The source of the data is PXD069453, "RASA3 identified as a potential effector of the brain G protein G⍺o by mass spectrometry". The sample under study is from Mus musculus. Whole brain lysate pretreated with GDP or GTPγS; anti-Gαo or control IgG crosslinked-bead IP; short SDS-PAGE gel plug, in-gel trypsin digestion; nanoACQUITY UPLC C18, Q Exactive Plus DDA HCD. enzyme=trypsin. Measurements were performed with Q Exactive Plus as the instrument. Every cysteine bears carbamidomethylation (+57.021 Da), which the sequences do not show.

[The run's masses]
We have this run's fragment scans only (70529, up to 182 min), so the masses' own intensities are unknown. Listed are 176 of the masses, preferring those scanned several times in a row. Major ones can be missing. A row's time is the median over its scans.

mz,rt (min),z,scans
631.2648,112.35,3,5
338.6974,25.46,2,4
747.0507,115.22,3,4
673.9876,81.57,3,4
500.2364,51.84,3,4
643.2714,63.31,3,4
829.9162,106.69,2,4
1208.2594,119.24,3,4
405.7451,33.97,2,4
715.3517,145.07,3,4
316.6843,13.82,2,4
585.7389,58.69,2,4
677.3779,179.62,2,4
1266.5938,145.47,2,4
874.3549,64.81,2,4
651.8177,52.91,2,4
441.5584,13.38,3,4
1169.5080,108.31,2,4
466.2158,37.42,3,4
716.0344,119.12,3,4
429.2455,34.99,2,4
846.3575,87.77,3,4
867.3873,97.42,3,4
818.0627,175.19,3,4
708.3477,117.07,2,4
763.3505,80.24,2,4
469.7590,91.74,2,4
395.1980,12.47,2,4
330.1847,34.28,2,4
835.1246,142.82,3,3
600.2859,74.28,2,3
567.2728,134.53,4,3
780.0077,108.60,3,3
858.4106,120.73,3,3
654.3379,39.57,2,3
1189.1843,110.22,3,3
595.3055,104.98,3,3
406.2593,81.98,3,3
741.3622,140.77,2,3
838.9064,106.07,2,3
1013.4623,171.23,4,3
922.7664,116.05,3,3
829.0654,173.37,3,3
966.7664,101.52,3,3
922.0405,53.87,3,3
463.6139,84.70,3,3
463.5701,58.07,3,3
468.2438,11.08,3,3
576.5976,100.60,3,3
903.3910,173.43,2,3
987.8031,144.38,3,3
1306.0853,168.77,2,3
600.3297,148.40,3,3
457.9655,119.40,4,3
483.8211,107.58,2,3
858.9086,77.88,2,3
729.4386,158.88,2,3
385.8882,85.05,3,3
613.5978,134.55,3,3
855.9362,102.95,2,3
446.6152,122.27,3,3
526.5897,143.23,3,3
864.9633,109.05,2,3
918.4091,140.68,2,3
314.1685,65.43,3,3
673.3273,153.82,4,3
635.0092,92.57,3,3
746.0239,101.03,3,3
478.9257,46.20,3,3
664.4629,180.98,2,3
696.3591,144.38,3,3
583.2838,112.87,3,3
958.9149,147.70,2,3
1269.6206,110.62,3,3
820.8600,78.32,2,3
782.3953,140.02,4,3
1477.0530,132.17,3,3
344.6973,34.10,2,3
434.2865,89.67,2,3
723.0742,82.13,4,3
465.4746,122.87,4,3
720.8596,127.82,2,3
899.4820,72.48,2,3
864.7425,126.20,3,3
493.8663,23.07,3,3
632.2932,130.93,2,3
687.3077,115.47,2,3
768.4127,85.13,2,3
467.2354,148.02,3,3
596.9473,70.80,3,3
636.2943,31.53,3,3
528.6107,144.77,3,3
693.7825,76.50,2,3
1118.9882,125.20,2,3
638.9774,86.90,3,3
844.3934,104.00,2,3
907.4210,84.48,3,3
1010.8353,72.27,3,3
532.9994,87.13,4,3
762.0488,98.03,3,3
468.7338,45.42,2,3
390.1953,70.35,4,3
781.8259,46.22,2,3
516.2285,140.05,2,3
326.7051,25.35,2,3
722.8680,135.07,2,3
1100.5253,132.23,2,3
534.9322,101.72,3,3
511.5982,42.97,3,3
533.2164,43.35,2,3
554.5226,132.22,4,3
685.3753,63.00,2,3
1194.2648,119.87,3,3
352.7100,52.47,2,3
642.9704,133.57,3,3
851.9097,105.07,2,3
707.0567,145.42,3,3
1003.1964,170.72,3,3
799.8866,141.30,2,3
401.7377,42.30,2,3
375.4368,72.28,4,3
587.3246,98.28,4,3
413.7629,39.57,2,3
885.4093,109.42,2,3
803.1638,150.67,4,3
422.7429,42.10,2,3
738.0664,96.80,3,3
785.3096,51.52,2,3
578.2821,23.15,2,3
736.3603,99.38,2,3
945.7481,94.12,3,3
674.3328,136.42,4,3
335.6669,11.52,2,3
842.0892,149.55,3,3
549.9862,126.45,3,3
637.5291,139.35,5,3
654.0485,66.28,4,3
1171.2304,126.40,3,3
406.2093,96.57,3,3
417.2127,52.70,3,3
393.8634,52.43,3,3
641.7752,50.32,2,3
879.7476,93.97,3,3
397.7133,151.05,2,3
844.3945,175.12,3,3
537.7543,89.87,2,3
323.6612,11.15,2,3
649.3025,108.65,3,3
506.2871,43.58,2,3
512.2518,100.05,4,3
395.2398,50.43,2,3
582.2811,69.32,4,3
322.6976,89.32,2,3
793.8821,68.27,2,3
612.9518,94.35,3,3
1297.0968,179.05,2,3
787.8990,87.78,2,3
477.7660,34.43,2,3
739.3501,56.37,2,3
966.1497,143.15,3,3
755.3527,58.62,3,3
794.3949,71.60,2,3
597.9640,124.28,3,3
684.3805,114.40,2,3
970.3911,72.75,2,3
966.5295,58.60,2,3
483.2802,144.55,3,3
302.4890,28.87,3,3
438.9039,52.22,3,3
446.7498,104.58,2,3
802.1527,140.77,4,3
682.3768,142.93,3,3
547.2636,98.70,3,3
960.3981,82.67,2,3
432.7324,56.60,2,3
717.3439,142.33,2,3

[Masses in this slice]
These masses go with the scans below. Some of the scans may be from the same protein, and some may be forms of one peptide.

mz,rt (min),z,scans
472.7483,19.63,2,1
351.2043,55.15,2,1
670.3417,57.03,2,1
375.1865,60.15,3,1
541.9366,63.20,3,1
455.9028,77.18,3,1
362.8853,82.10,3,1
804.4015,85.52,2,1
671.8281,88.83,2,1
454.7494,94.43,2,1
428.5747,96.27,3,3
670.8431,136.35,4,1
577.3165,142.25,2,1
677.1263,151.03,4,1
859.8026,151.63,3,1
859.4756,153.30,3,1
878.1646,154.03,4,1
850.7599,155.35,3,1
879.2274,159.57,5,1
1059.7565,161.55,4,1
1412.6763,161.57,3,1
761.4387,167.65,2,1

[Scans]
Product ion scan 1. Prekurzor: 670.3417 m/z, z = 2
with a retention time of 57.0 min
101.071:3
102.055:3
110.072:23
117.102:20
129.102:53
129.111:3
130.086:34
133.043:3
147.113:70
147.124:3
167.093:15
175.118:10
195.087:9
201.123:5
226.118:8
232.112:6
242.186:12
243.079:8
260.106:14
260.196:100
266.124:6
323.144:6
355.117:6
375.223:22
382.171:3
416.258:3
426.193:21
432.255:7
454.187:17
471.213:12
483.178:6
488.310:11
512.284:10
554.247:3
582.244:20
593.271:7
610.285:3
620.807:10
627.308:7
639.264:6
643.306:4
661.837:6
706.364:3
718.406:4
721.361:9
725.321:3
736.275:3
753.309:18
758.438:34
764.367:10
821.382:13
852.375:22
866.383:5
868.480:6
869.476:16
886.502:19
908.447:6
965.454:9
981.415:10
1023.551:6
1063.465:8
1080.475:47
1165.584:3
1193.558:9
Labelled peaks: [(101.071, "immonium Q"), (110.072, "immonium H"), (129.102, "y1-H2O"), (130.086, "y1-NH3"), (133.043, "immonium C(cam)"), (147.113, "y1"), (167.093, "int GH-CO"), (195.087, "int GH"), (232.112, "a2"), (242.186, "y2-H2O"), (260.106, "b2"), (260.196, "y2"), (266.124, "int HQ"), (323.144, "int GHQ"), (355.117, "int CGH"), (375.223, "y3"), (426.193, "a4"), (454.187, "b4"), (483.178, "int CGHQ"), (488.310, "y4"), (512.284, "y9^2"), (554.247, "a5"), (582.244, "b5"), (620.807, "y11^2"), (639.264, "b6"), (661.837, "parent-NH3^2"), (736.275, "b7-NH3"), (753.309, "b7"), (758.438, "y7"), (852.375, "b8"), (868.480, "y8-H2O"), (869.476, "y8-NH3"), (886.502, "y8"), (965.454, "b9"), (1023.551, "y9"), (1063.465, "b10-NH3"), (1080.475, "b10"), (1193.558, "b11")]
ID: VCGHQGNVLDIK, 0.99

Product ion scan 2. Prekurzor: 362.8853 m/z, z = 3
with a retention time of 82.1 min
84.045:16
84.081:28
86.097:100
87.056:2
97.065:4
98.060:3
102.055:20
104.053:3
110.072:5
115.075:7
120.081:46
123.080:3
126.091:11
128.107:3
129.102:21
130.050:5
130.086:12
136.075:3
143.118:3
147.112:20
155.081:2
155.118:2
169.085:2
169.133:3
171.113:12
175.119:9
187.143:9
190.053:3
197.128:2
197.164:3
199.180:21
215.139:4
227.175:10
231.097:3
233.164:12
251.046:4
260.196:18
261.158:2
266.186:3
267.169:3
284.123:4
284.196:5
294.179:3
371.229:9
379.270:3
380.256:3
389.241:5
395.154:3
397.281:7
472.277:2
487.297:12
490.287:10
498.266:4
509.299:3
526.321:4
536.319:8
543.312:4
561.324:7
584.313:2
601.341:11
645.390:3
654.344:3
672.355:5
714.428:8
Labelled peaks: no assignments
ID: no confident match

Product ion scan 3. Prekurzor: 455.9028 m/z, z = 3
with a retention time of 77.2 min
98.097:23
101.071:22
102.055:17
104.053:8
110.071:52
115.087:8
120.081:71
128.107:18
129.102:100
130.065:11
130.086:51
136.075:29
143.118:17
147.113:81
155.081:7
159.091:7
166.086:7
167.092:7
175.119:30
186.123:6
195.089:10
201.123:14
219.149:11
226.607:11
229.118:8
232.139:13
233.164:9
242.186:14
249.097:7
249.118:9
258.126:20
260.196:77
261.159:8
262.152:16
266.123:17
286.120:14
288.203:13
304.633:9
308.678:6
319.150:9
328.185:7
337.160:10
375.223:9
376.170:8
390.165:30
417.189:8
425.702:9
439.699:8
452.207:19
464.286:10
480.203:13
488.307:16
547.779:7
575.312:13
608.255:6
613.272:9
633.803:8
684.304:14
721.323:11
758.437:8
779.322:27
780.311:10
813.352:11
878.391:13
Relative to scan 1, this peptide measures about 26.02 Da heavier. Recurring here: that scan's y1, y2, y3, y4 and y7. Shifted by that mass: scan 1's b2 to 286.120, b4 to 480.203, b5 to 608.255, b7 to 779.322, b8 to 878.391.
Labelled peaks: [(98.097, "a1"), (101.071, "immonium Q"), (110.071, "immonium H"), (129.102, "y1-H2O"), (130.086, "y1-NH3"), (147.113, "y1"), (242.186, "y2-H2O"), (258.126, "a2"), (260.196, "y2"), (286.120, "b2"), (304.633, "b5^2"), (328.185, "int VLD"), (375.223, "y3"), (390.165, "b7^2"), (439.699, "b8^2"), (452.207, "a4"), (480.203, "b4"), (488.307, "y4"), (608.255, "b5"), (758.437, "y7"), (779.322, "b7"), (878.391, "b8")]
ID: [Delta:H(2)C(2)]-VCGHQGNVLDIK, 0.85

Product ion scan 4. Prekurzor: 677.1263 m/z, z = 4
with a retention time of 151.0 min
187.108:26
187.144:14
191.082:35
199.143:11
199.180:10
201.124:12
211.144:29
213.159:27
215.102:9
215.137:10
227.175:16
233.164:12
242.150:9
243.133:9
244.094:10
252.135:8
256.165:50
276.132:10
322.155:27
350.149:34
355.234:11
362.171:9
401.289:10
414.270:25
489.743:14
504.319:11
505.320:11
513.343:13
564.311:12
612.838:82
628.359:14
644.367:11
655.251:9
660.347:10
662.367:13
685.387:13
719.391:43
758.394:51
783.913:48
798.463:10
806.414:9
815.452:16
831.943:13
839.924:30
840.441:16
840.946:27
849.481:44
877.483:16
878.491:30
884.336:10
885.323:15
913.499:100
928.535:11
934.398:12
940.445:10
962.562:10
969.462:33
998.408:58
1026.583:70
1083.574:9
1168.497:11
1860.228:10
Labelled peaks: [(401.289, "y3"), (414.270, "b4"), (513.343, "b5"), (564.311, "y9^2"), (612.838, "y10^2"), (628.359, "b6"), (644.367, "y5"), (662.367, "y11^2"), (685.387, "b7"), (719.391, "y12^2"), (783.913, "y13^2"), (798.463, "b8"), (831.943, "y14-NH3^2"), (840.441, "y14^2"), (840.946, "y14^2 isotope"), (913.499, "b9"), (1026.583, "b10")]
ID: KSVVVN[Deamidated]GIDLLENVPPRTENELLR, 0.98

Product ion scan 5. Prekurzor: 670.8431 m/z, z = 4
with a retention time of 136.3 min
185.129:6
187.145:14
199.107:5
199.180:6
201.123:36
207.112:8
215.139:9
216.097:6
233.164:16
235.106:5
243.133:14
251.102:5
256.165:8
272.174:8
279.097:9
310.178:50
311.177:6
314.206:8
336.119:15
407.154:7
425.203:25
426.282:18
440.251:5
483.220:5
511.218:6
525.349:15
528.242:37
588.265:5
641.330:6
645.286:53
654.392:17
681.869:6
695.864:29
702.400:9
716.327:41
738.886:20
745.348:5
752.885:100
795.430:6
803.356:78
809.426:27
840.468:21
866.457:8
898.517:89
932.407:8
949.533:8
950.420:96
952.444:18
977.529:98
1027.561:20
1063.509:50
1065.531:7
Labelled peaks: [(199.107, "int PT"), (207.112, "int FS-CO"), (216.097, "int TN"), (235.106, "int FS"), (251.102, "int YD-CO"), (279.097, "int YD"), (310.178, "y2"), (336.119, "int GYD"), (407.154, "int AGYD"), (425.203, "y3"), (426.282, "b4"), (525.349, "b5"), (528.242, "int PTTNN"), (588.265, "y4"), (645.286, "y5"), (654.392, "b6"), (695.864, "b12^2"), (716.327, "y6"), (752.885, "b13^2"), (803.356, "y7"), (809.426, "b14^2"), (840.468, "b7"), (932.407, "y8-H2O"), (949.533, "a8"), (950.420, "y8"), (977.529, "b8"), (1063.509, "y9")]
ID: RVGLVEWHPTTNNILFSAGYDYK, 0.99
Likely also present: SLIEPVSMIVPR (2+, m/z 670.88): b2 201.123, y2 272.174, b3 314.206, y6 702.400, y8 898.517, y9 1027.561

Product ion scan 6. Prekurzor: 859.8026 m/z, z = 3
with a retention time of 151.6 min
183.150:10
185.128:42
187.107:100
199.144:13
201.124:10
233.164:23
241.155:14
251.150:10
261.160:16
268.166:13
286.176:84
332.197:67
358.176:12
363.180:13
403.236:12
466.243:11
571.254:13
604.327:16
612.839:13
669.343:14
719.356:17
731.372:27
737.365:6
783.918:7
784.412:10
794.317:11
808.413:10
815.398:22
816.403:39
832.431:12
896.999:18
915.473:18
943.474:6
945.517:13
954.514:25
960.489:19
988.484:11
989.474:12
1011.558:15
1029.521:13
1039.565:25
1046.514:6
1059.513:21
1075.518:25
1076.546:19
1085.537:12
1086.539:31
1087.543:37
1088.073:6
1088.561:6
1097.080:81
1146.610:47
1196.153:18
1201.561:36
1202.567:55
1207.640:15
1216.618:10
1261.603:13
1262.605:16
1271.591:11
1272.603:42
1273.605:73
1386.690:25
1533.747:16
Compared with scan 4, this peptide measures about 128.09 Da lighter. Shared peaks include scan 4's y10^2 and y13^2. Moved by the same mass: that scan's b4 to 286.176 (b3 here).
Labelled peaks: [(187.107, "b2"), (268.166, "b3-H2O"), (286.176, "b3"), (604.327, "y10-NH3^2"), (612.839, "y10^2"), (783.918, "y13^2"), (896.999, "y15^2"), (954.514, "y16^2"), (1039.565, "y18^2"), (1088.073, "y19-H2O^2"), (1088.561, "y19-NH3^2"), (1097.080, "y19^2"), (1146.610, "y20^2"), (1196.153, "y21^2"), (1207.640, "y10-NH3")]
ID: SVVVN[Deamidated]GIDLLENVPPRTENELLR, 0.90

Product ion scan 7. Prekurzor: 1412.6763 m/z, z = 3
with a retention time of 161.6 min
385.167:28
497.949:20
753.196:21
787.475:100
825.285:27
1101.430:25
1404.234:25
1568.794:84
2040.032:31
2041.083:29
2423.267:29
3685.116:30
Labelled peaks: [(787.475, "y7"), (825.285, "b7"), (1101.430, "b9"), (2040.032, "y18")]
ID: SDSYQEDIYPMTPGTEPALTPDEWLGGINRDPVLMSLK, 0.60

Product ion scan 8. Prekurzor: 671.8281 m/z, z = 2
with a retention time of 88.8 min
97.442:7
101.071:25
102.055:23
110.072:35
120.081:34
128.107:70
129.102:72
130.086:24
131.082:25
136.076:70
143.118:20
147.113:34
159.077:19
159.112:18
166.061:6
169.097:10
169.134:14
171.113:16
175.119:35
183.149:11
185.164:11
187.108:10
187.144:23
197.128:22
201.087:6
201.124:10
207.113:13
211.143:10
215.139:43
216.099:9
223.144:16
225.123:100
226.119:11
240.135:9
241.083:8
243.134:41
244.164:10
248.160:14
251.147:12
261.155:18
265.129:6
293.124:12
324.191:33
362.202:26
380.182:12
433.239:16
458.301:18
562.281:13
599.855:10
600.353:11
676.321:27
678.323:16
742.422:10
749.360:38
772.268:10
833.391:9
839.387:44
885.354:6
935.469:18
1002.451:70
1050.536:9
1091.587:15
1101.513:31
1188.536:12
Labelled peaks: no assignments
ID: no confident match

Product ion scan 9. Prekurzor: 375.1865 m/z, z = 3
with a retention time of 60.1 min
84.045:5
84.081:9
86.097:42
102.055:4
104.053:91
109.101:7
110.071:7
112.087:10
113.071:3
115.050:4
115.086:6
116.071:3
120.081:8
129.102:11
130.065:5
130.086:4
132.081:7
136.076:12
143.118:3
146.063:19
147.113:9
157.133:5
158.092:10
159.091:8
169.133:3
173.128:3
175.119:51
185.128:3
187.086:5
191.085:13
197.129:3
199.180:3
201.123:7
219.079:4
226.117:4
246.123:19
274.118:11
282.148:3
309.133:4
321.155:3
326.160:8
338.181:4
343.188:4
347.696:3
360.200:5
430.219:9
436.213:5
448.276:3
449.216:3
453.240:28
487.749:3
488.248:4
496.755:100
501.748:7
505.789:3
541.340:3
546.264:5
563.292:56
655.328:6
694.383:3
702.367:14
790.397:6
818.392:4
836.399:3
Labelled peaks: [(84.045, "immonium Q-NH3"), (104.053, "immonium M"), (112.087, "immonium R-NH3"), (136.076, "immonium Y"), (158.092, "y1-NH3"), (159.091, "immonium W"), (175.119, "y1"), (191.085, "a2"), (219.079, "b2"), (226.117, "int PQ"), (246.123, "int SW-CO"), (274.118, "int SW"), (282.148, "y4^2"), (321.155, "y2-NH3"), (338.181, "y2"), (343.188, "int WR"), (360.200, "y5^2"), (430.219, "int SWR"), (449.216, "y3-NH3"), (453.240, "y6^2"), (487.749, "y7-H2O^2"), (496.755, "y7^2"), (546.264, "y4-NH3"), (563.292, "y4"), (702.367, "y5-NH3")]
ID: MSWRPQYR, 0.99

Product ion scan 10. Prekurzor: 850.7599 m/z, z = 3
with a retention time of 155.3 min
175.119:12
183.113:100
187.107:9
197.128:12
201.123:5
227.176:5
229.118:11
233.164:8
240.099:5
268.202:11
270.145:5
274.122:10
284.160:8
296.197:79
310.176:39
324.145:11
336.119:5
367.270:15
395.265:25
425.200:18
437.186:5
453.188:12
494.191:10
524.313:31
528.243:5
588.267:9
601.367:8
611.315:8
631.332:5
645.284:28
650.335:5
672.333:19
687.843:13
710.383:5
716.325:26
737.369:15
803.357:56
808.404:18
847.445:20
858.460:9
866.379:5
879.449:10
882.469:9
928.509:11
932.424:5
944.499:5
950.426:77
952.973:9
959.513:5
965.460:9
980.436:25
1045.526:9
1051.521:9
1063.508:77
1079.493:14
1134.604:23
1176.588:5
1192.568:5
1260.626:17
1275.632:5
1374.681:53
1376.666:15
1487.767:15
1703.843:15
Against scan 5, this peptide measures about 130.09 Da lighter. The peaks in common include that scan's y2, y3, y4, y5, y6, y7, y8 and y9. Shifted by that mass: that scan's b4 to 296.197 (b3 here), b5 to 395.265 (b4 here), b6 to 524.313 (b5 here), b7 to 710.383 (b6 here), b8 to 847.445 (b7 here).
Labelled peaks: [(183.113, "b2"), (201.123, "int VE-CO"), (227.176, "int IL"), (229.118, "int VE"), (268.202, "a3"), (296.197, "b3"), (310.176, "y2"), (324.145, "int WH"), (336.119, "int GYD"), (367.270, "a4"), (395.265, "b4"), (425.200, "y3"), (453.188, "int EWH"), (524.313, "b5"), (528.243, "int PTTNN"), (588.267, "y4"), (645.284, "y5"), (687.843, "b12^2"), (710.383, "b6"), (716.325, "y6"), (803.357, "y7"), (847.445, "b7"), (944.499, "b8"), (950.426, "y8"), (1063.508, "y9"), (1176.588, "y10"), (1260.626, "b11"), (1275.632, "parent^2"), (1374.681, "b12"), (1487.767, "b13")]
ID: [Delta:H(2)C(2)]-VGLVEWHPTTNNILFSAGYDYK, 0.85

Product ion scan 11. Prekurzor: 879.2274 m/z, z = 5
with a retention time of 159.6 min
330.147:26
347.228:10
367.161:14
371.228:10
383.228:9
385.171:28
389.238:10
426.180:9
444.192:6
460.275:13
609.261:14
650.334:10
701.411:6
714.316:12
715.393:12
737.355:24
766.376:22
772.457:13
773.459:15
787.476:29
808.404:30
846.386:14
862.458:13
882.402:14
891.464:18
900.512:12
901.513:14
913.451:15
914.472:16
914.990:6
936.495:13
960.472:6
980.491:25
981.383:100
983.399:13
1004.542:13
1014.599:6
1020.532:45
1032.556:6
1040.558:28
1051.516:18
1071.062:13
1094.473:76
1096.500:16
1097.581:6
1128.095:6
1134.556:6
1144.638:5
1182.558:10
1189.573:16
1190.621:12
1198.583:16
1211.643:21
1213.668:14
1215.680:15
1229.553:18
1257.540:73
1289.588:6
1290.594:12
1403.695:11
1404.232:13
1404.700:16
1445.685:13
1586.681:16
Labelled peaks: [(330.147, "int PMT"), (347.228, "y3"), (383.228, "int PALT"), (385.171, "int PGTE"), (609.261, "b5"), (787.476, "y7"), (981.383, "b8"), (1020.532, "y18^2"), (1071.062, "y19^2"), (1094.473, "b9"), (1211.643, "y22^2"), (1257.540, "b10"), (1586.681, "b13")]
ID: RSDSYQEDIYPMTPGTEPALTPDEWLGGINRDPVLMSLK, 0.90

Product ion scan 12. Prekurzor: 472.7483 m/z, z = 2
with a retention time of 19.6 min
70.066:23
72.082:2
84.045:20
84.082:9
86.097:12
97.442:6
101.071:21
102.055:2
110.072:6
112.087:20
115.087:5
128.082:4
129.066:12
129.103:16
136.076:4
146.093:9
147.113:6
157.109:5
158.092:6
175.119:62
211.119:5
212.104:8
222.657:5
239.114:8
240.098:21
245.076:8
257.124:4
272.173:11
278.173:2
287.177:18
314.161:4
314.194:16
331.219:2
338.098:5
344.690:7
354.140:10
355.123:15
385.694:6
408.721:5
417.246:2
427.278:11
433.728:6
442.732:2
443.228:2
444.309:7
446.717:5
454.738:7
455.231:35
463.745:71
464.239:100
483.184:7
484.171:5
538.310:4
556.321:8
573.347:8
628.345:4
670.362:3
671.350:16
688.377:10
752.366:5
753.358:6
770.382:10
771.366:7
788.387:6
Labelled peaks: [(84.045, "immonium E-H2O"), (86.097, "immonium L/I"), (101.071, "a1"), (102.055, "immonium E"), (112.087, "immonium R-NH3"), (157.109, "y1-H2O"), (158.092, "y1-NH3"), (175.119, "y1"), (239.114, "b2-H2O"), (240.098, "b2-NH3"), (245.076, "int DE"), (257.124, "b2"), (278.173, "y4-H2O^2"), (287.177, "y4^2"), (314.194, "y2-NH3"), (331.219, "y2"), (344.690, "y5^2"), (354.140, "b3-H2O"), (355.123, "b3-NH3"), (385.694, "b6^2"), (408.721, "y6^2"), (427.278, "y3-NH3"), (444.309, "y3"), (463.745, "parent-H2O^2"), (464.239, "parent-NH3^2"), (483.184, "b4-H2O"), (484.171, "b4-NH3"), (556.321, "y4-NH3"), (573.347, "y4"), (670.362, "y5-H2O"), (671.350, "y5-NH3"), (688.377, "y5"), (752.366, "b6-H2O"), (753.358, "b6-NH3"), (770.382, "b6")]
ID: QQDEIRR, 0.99

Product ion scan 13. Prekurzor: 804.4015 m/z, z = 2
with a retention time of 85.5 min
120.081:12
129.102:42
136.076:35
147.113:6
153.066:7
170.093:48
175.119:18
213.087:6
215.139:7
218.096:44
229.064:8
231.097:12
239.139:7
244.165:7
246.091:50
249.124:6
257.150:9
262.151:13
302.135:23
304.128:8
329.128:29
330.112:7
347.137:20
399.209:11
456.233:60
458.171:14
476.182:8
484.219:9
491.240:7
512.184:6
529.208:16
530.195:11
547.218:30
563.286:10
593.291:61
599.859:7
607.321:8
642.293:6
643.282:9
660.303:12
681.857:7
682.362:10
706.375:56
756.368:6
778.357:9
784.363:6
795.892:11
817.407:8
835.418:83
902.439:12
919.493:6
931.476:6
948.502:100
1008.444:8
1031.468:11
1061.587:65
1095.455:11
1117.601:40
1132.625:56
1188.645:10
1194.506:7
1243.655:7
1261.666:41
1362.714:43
Labelled peaks: [(175.119, "y1"), (213.087, "int TE-H2O"), (218.096, "a2"), (229.064, "b2-NH3"), (231.097, "int TE"), (246.091, "b2"), (262.151, "y2"), (302.135, "int TEA"), (329.128, "b3-H2O"), (330.112, "b3-NH3"), (347.137, "b3"), (399.209, "y3"), (456.233, "y4"), (458.171, "b4-H2O"), (476.182, "b4"), (529.208, "b5-H2O"), (530.195, "b5-NH3"), (547.218, "b5"), (593.291, "y5"), (642.293, "b6-H2O"), (643.282, "b6-NH3"), (660.303, "b6"), (681.857, "y12^2"), (682.362, "y12^2 isotope"), (706.375, "y6"), (756.368, "b7-NH3"), (795.892, "parent-NH3^2"), (817.407, "y7-H2O"), (835.418, "y7"), (931.476, "y8-NH3"), (948.502, "y8"), (1061.587, "y9"), (1132.625, "y10"), (1243.655, "y11-H2O"), (1261.666, "y11"), (1362.714, "y12")]
ID: NMTEALLELHGHSR, 0.99

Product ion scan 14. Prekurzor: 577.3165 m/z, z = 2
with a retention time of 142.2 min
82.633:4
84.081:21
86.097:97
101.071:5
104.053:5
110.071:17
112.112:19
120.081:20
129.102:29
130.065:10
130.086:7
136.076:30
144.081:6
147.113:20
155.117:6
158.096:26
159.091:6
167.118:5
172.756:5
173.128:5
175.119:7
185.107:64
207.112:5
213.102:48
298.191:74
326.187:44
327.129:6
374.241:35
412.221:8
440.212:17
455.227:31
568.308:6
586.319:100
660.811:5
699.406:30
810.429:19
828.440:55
Labelled peaks: [(84.081, "immonium K-NH3"), (86.097, "immonium L/I"), (112.112, "a1"), (129.102, "y1-H2O"), (130.086, "y1-NH3"), (147.113, "y1"), (159.091, "immonium W"), (298.191, "a2"), (326.187, "b2"), (327.129, "int PDGG"), (374.241, "y4"), (440.212, "int PDGGL"), (455.227, "b3"), (568.308, "b4"), (586.319, "y6"), (699.406, "y7"), (810.429, "y8-H2O"), (828.440, "y8")]
ID: [Delta:H(2)C(2)]-IWEIPDGGLK, 0.70

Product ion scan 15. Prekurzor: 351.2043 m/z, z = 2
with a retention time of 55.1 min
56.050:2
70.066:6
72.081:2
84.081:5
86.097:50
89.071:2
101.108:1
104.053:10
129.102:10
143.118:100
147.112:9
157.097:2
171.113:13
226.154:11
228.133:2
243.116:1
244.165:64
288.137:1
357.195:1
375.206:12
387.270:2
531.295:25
Labelled peaks: [(70.066, "immonium P"), (72.081, "immonium V"), (84.081, "immonium K-NH3"), (86.097, "immonium L/I"), (101.108, "immonium K"), (104.053, "immonium M"), (129.102, "y1-H2O"), (143.118, "a2"), (147.112, "y1"), (157.097, "int GV"), (171.113, "b2"), (226.154, "y2-H2O"), (228.133, "b3"), (244.165, "y2"), (288.137, "int GVM"), (357.195, "y3-H2O"), (375.206, "y3"), (531.295, "y5")]
ID: GLGVMPK, 0.99

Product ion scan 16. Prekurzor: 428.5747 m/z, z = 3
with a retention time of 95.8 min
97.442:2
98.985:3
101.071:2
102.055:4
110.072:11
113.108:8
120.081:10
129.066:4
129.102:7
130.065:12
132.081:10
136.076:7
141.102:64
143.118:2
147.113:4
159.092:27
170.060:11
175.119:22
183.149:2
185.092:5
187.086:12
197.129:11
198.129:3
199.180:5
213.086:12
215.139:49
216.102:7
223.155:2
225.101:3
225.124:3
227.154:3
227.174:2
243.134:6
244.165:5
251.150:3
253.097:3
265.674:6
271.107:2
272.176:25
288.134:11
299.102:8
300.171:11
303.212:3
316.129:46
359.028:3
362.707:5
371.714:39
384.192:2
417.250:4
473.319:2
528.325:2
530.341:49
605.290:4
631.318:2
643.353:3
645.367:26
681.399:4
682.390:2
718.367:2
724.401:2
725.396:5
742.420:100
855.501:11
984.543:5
Labelled peaks: [(102.055, "immonium E"), (159.092, "immonium W"), (175.119, "y1"), (185.092, "int PD-CO"), (213.086, "int PD"), (215.139, "int EI-CO"), (225.124, "int EI-H2O"), (243.134, "int EI"), (265.674, "y5^2"), (272.176, "a2"), (288.134, "int WE-CO"), (300.171, "b2"), (303.212, "y2"), (316.129, "int WE"), (362.707, "y7-H2O^2"), (371.714, "y7^2"), (473.319, "y4"), (530.341, "y5"), (645.367, "y6"), (725.396, "y7-NH3"), (742.420, "y7"), (855.501, "y8"), (984.543, "y9")]
ID: IWEIPDGGLKR, 0.98

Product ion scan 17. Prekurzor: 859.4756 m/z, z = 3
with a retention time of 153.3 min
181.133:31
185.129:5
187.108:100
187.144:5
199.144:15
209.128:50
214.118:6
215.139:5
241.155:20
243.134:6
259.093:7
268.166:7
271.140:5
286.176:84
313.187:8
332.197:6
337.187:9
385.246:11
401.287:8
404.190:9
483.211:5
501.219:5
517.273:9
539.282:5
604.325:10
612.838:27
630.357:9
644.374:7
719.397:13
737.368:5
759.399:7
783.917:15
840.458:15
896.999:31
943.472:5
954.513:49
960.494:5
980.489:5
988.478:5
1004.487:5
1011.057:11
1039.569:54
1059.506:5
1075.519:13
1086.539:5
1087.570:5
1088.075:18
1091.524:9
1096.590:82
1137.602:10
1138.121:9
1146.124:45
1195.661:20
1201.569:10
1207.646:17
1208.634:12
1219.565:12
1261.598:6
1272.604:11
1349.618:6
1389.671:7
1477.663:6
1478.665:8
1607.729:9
Compared with scan 6, the neutral mass is about 0.98 Da lighter. Recurring here: that scan's b2, b3, y10^2, y13^2, y15^2, y16^2 and y18^2. Moved by the same mass, divided by the ion's charge: that scan's y19^2 to 1096.590, y20^2 to 1146.124, y21^2 to 1195.661.
Labelled peaks: [(187.108, "b2"), (199.144, "int VV"), (214.118, "int VN"), (215.139, "int LE-CO"), (243.134, "int LE"), (268.166, "b3-H2O"), (271.140, "int VNG"), (286.176, "b3"), (313.187, "int VVN"), (385.246, "b4"), (401.287, "y3"), (539.282, "b6-NH3"), (604.325, "y10-NH3^2"), (612.838, "y10^2"), (644.374, "y5"), (719.397, "y12^2"), (783.917, "y13^2"), (840.458, "y14^2"), (896.999, "y15^2"), (954.513, "y16^2"), (1011.057, "y17^2"), (1039.569, "y18^2"), (1088.075, "y19-NH3^2"), (1096.590, "y19^2"), (1137.602, "y20-NH3^2"), (1146.124, "y20^2"), (1195.661, "y21^2"), (1207.646, "y10-NH3")]
ID: SVVVNGIDLLENVPPRTENELLR, 0.99

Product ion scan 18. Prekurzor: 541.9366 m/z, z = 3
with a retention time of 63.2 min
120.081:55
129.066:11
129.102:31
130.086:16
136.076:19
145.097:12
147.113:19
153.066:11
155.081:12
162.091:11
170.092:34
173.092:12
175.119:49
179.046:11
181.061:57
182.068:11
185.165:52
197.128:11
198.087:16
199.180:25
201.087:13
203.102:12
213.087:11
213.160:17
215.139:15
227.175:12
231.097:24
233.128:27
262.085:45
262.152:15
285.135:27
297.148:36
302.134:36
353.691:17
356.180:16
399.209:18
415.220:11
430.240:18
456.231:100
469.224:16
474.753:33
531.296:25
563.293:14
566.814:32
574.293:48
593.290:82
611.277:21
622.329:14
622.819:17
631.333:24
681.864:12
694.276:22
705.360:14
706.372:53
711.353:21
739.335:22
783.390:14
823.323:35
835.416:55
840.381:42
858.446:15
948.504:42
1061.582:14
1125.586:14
Relative to scan 13, this peptide measures about 16.00 Da heavier. Shared peaks include scan 13's y3, y4, y5, y6, y7, y8, y9 and y12^2. Shifted by that mass: that scan's b2 to 262.085.
Labelled peaks: [(173.092, "int EA-CO"), (175.119, "y1"), (198.087, "b2-CH4SO"), (199.180, "int LL-CO"), (201.087, "int EA"), (203.102, "int TE-CO"), (213.087, "int TE-H2O"), (227.175, "int LL"), (231.097, "int TE"), (262.085, "b2"), (262.152, "y2"), (297.148, "y5^2"), (302.134, "int TEA"), (353.691, "y6^2"), (399.209, "y3"), (415.220, "int TEAL"), (456.231, "y4"), (474.753, "y8^2"), (531.296, "y9^2"), (566.814, "y10^2"), (593.290, "y5"), (622.329, "y11-H2O^2"), (622.819, "y11-NH3^2"), (631.333, "y11^2"), (681.864, "y12^2"), (706.372, "y6"), (835.416, "y7"), (948.504, "y8"), (1061.582, "y9")]
ID: NM[Oxidation]TEALLELHGHSR, 0.99

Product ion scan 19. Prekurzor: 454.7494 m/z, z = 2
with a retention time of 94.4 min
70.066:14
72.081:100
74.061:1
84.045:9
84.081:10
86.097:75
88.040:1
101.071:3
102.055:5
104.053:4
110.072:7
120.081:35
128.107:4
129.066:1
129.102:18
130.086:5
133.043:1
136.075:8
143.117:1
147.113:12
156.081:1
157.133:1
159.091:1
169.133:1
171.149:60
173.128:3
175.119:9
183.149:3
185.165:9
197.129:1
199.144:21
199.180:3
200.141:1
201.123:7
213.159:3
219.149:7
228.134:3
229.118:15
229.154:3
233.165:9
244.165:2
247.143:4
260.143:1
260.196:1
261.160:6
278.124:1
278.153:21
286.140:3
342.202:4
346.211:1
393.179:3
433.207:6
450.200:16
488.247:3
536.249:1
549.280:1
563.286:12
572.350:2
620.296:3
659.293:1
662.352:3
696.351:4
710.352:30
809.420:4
Labelled peaks: [(72.081, "immonium V"), (84.081, "immonium K-NH3"), (86.097, "immonium L/I"), (104.053, "immonium M"), (120.081, "immonium F"), (129.102, "y1-H2O"), (130.086, "y1-NH3"), (147.113, "y1"), (171.149, "a2"), (199.144, "b2"), (219.149, "int VF-CO"), (233.165, "int FL-CO"), (247.143, "int VF"), (260.143, "y2-H2O"), (261.160, "int FL"), (278.153, "y2"), (286.140, "int LGN[Deamidated]"), (346.211, "b3"), (393.179, "y3"), (433.207, "int FLGN[Deamidated]"), (450.200, "y4"), (563.286, "y5"), (710.352, "y6"), (809.420, "y7")]
ID: VVFLGN[Deamidated]MK, 0.99

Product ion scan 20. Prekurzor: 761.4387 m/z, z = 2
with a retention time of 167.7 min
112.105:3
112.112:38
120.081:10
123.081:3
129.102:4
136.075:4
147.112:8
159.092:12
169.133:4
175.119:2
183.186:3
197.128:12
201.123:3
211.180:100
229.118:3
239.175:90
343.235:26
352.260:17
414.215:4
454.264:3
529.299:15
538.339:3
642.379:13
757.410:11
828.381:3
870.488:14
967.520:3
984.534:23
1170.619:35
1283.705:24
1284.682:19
Labelled peaks: [(129.102, "y1-H2O"), (147.112, "y1"), (159.092, "immonium W"), (169.133, "int PV-CO"), (197.128, "int PV"), (201.123, "int LD-CO"), (211.180, "a2"), (229.118, "int LD"), (239.175, "b2"), (343.235, "y3"), (352.260, "b3"), (414.215, "int IWN"), (454.264, "y4-H2O"), (529.299, "y5"), (538.339, "b4"), (642.379, "y6"), (757.410, "y7"), (870.488, "y8"), (967.520, "y9-NH3"), (984.534, "y9"), (1170.619, "y10"), (1283.705, "y11")]
ID: [Delta:H(2)C(2)]-VLIWNLDIGEPVK, 0.85

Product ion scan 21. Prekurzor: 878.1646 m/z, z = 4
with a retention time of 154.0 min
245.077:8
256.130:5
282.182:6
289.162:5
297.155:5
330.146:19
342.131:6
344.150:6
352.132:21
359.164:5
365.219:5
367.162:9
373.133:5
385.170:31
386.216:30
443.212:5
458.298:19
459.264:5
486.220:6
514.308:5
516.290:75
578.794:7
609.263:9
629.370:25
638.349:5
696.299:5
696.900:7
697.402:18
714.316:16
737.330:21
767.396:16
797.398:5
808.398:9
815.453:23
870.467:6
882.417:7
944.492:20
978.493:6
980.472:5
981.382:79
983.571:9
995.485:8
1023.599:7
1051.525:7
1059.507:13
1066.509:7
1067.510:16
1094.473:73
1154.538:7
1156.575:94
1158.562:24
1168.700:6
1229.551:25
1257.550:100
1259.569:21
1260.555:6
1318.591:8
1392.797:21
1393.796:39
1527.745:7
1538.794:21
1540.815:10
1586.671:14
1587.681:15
Labelled peaks: [(245.077, "int ED"), (256.130, "int TPG"), (282.182, "int PAL"), (289.162, "y2"), (330.146, "int PMT"), (342.131, "int PDE"), (359.164, "b3"), (373.133, "int QED"), (385.170, "int PGTE"), (459.264, "y4"), (486.220, "int QEDI"), (516.290, "y5"), (578.794, "y10^2"), (609.263, "b5"), (629.370, "y6"), (737.330, "b6"), (815.453, "y7"), (944.492, "y8"), (981.382, "b8"), (1059.507, "y9"), (1094.473, "b9"), (1156.575, "y10"), (1257.550, "b10"), (1538.794, "y14"), (1586.671, "b13"), (1587.681, "b13 isotope")]
ID: RSDSYQEDIYPMTPGTEPALTPDEWLGGINR with an M+1 precursor, 0.99

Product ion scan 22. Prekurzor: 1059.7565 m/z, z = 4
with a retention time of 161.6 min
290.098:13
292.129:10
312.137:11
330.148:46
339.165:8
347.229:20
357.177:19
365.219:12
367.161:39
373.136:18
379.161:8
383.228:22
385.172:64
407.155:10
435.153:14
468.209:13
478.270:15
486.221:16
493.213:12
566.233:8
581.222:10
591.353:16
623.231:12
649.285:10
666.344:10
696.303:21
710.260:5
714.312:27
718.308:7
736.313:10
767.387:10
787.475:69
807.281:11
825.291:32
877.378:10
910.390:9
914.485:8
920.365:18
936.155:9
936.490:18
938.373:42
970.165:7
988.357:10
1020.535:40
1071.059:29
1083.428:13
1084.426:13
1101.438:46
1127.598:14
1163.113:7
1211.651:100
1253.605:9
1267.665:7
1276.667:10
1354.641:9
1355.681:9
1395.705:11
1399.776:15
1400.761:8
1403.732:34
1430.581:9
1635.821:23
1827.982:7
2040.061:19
Relative to scan 11, the neutral mass is about 156.10 Da lighter. Shared peaks include that scan's y3, y7, y18^2, y19^2 and y22^2. Moved by the same mass: scan 11's b8 to 825.291 (b7 here), b9 to 938.373 (b8 here), b10 to 1101.438 (b9 here), b13 to 1430.581 (b12 here).
Labelled peaks: [(290.098, "b3"), (292.129, "int YQ"), (312.137, "int PMT-H2O"), (330.148, "int PMT"), (347.229, "y3"), (357.177, "int TPGT"), (373.136, "int QED"), (379.161, "int SYQ"), (383.228, "int PALT"), (385.172, "int PGTE"), (435.153, "b4-H2O"), (478.270, "y4"), (486.221, "int QEDI"), (493.213, "int YPMT"), (581.222, "b5"), (591.353, "y5"), (710.260, "b6"), (787.475, "y7"), (807.281, "b7-H2O"), (825.291, "b7"), (914.485, "y16^2"), (920.365, "b8-H2O"), (936.155, "y26^3"), (936.490, "y26^3 isotope"), (938.373, "b8"), (1020.535, "y18^2"), (1071.059, "y19^2"), (1083.428, "b9-H2O"), (1084.426, "b9-H2O isotope"), (1101.438, "b9"), (1127.598, "y20^2"), (1163.113, "y21^2"), (1211.651, "y22^2"), (1267.665, "y23-NH3^2"), (1399.776, "y13"), (1403.732, "y26^2"), (1430.581, "b12"), (1827.982, "y16"), (2040.061, "y18")]
ID: SDSYQEDIYPMTPGTEPALTPDEWLGGINRDPVLMSLK, 0.90

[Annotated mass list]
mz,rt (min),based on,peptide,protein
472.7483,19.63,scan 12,QQDEIRR,Coro2b
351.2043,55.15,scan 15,GLGVMPK,Coro2b
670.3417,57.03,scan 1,VCGHQGNVLDIK,Coro2b
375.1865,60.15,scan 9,MSWRPQYR,Coro2b
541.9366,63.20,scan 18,NM[Oxidation]TEALLELHGHSR,Coro2b
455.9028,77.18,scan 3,[Delta:H(2)C(2)]-VCGHQGNVLDIK,Coro2b
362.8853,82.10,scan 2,unlabelled,-
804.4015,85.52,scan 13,NMTEALLELHGHSR,Coro2b
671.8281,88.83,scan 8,unlabelled,-
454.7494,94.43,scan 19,VVFLGN[Deamidated]MK,Coro2b
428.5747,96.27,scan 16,IWEIPDGGLKR,Coro2b
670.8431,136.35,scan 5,RVGLVEWHPTTNNILFSAGYDYK,Coro2b
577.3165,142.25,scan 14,[Delta:H(2)C(2)]-IWEIPDGGLK (uncertain),"Coro2b, if the peptide is right"
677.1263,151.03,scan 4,KSVVVN[Deamidated]GIDLLENVPPRTENELLR,Coro2b
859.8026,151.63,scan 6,SVVVN[Deamidated]GIDLLENVPPRTENELLR,Coro2b
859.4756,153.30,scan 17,SVVVNGIDLLENVPPRTENELLR,Coro2b
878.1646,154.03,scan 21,RSDSYQEDIYPMTPGTEPALTPDEWLGGINR with an M+1 precursor,Coro2b
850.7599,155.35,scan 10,[Delta:H(2)C(2)]-VGLVEWHPTTNNILFSAGYDYK,Coro2b
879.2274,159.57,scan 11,RSDSYQEDIYPMTPGTEPALTPDEWLGGINRDPVLMSLK,Coro2b
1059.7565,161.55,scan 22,SDSYQEDIYPMTPGTEPALTPDEWLGGINRDPVLMSLK,Coro2b
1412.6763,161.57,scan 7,SDSYQEDIYPMTPGTEPALTPDEWLGGINRDPVLMSLK (uncertain),"Coro2b, if the peptide is right"
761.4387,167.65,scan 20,[Delta:H(2)C(2)]-VLIWNLDIGEPVK,Coro2b

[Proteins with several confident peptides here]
- Scans 1, 3, 4, 5, 6, 9, 10, 11, 12, 13, 15, 16, 17, 18, 19, 20, 21 and 22: 15 peptides of Coronin-2B (Coro2b, Q8BH44). These scans cover residues 6-13, 83-94, 114-174, 228-235, 321-327, 360-398, 417-440 and 445-451 of its 480 residues. Scans 7 and 14 may belong here too.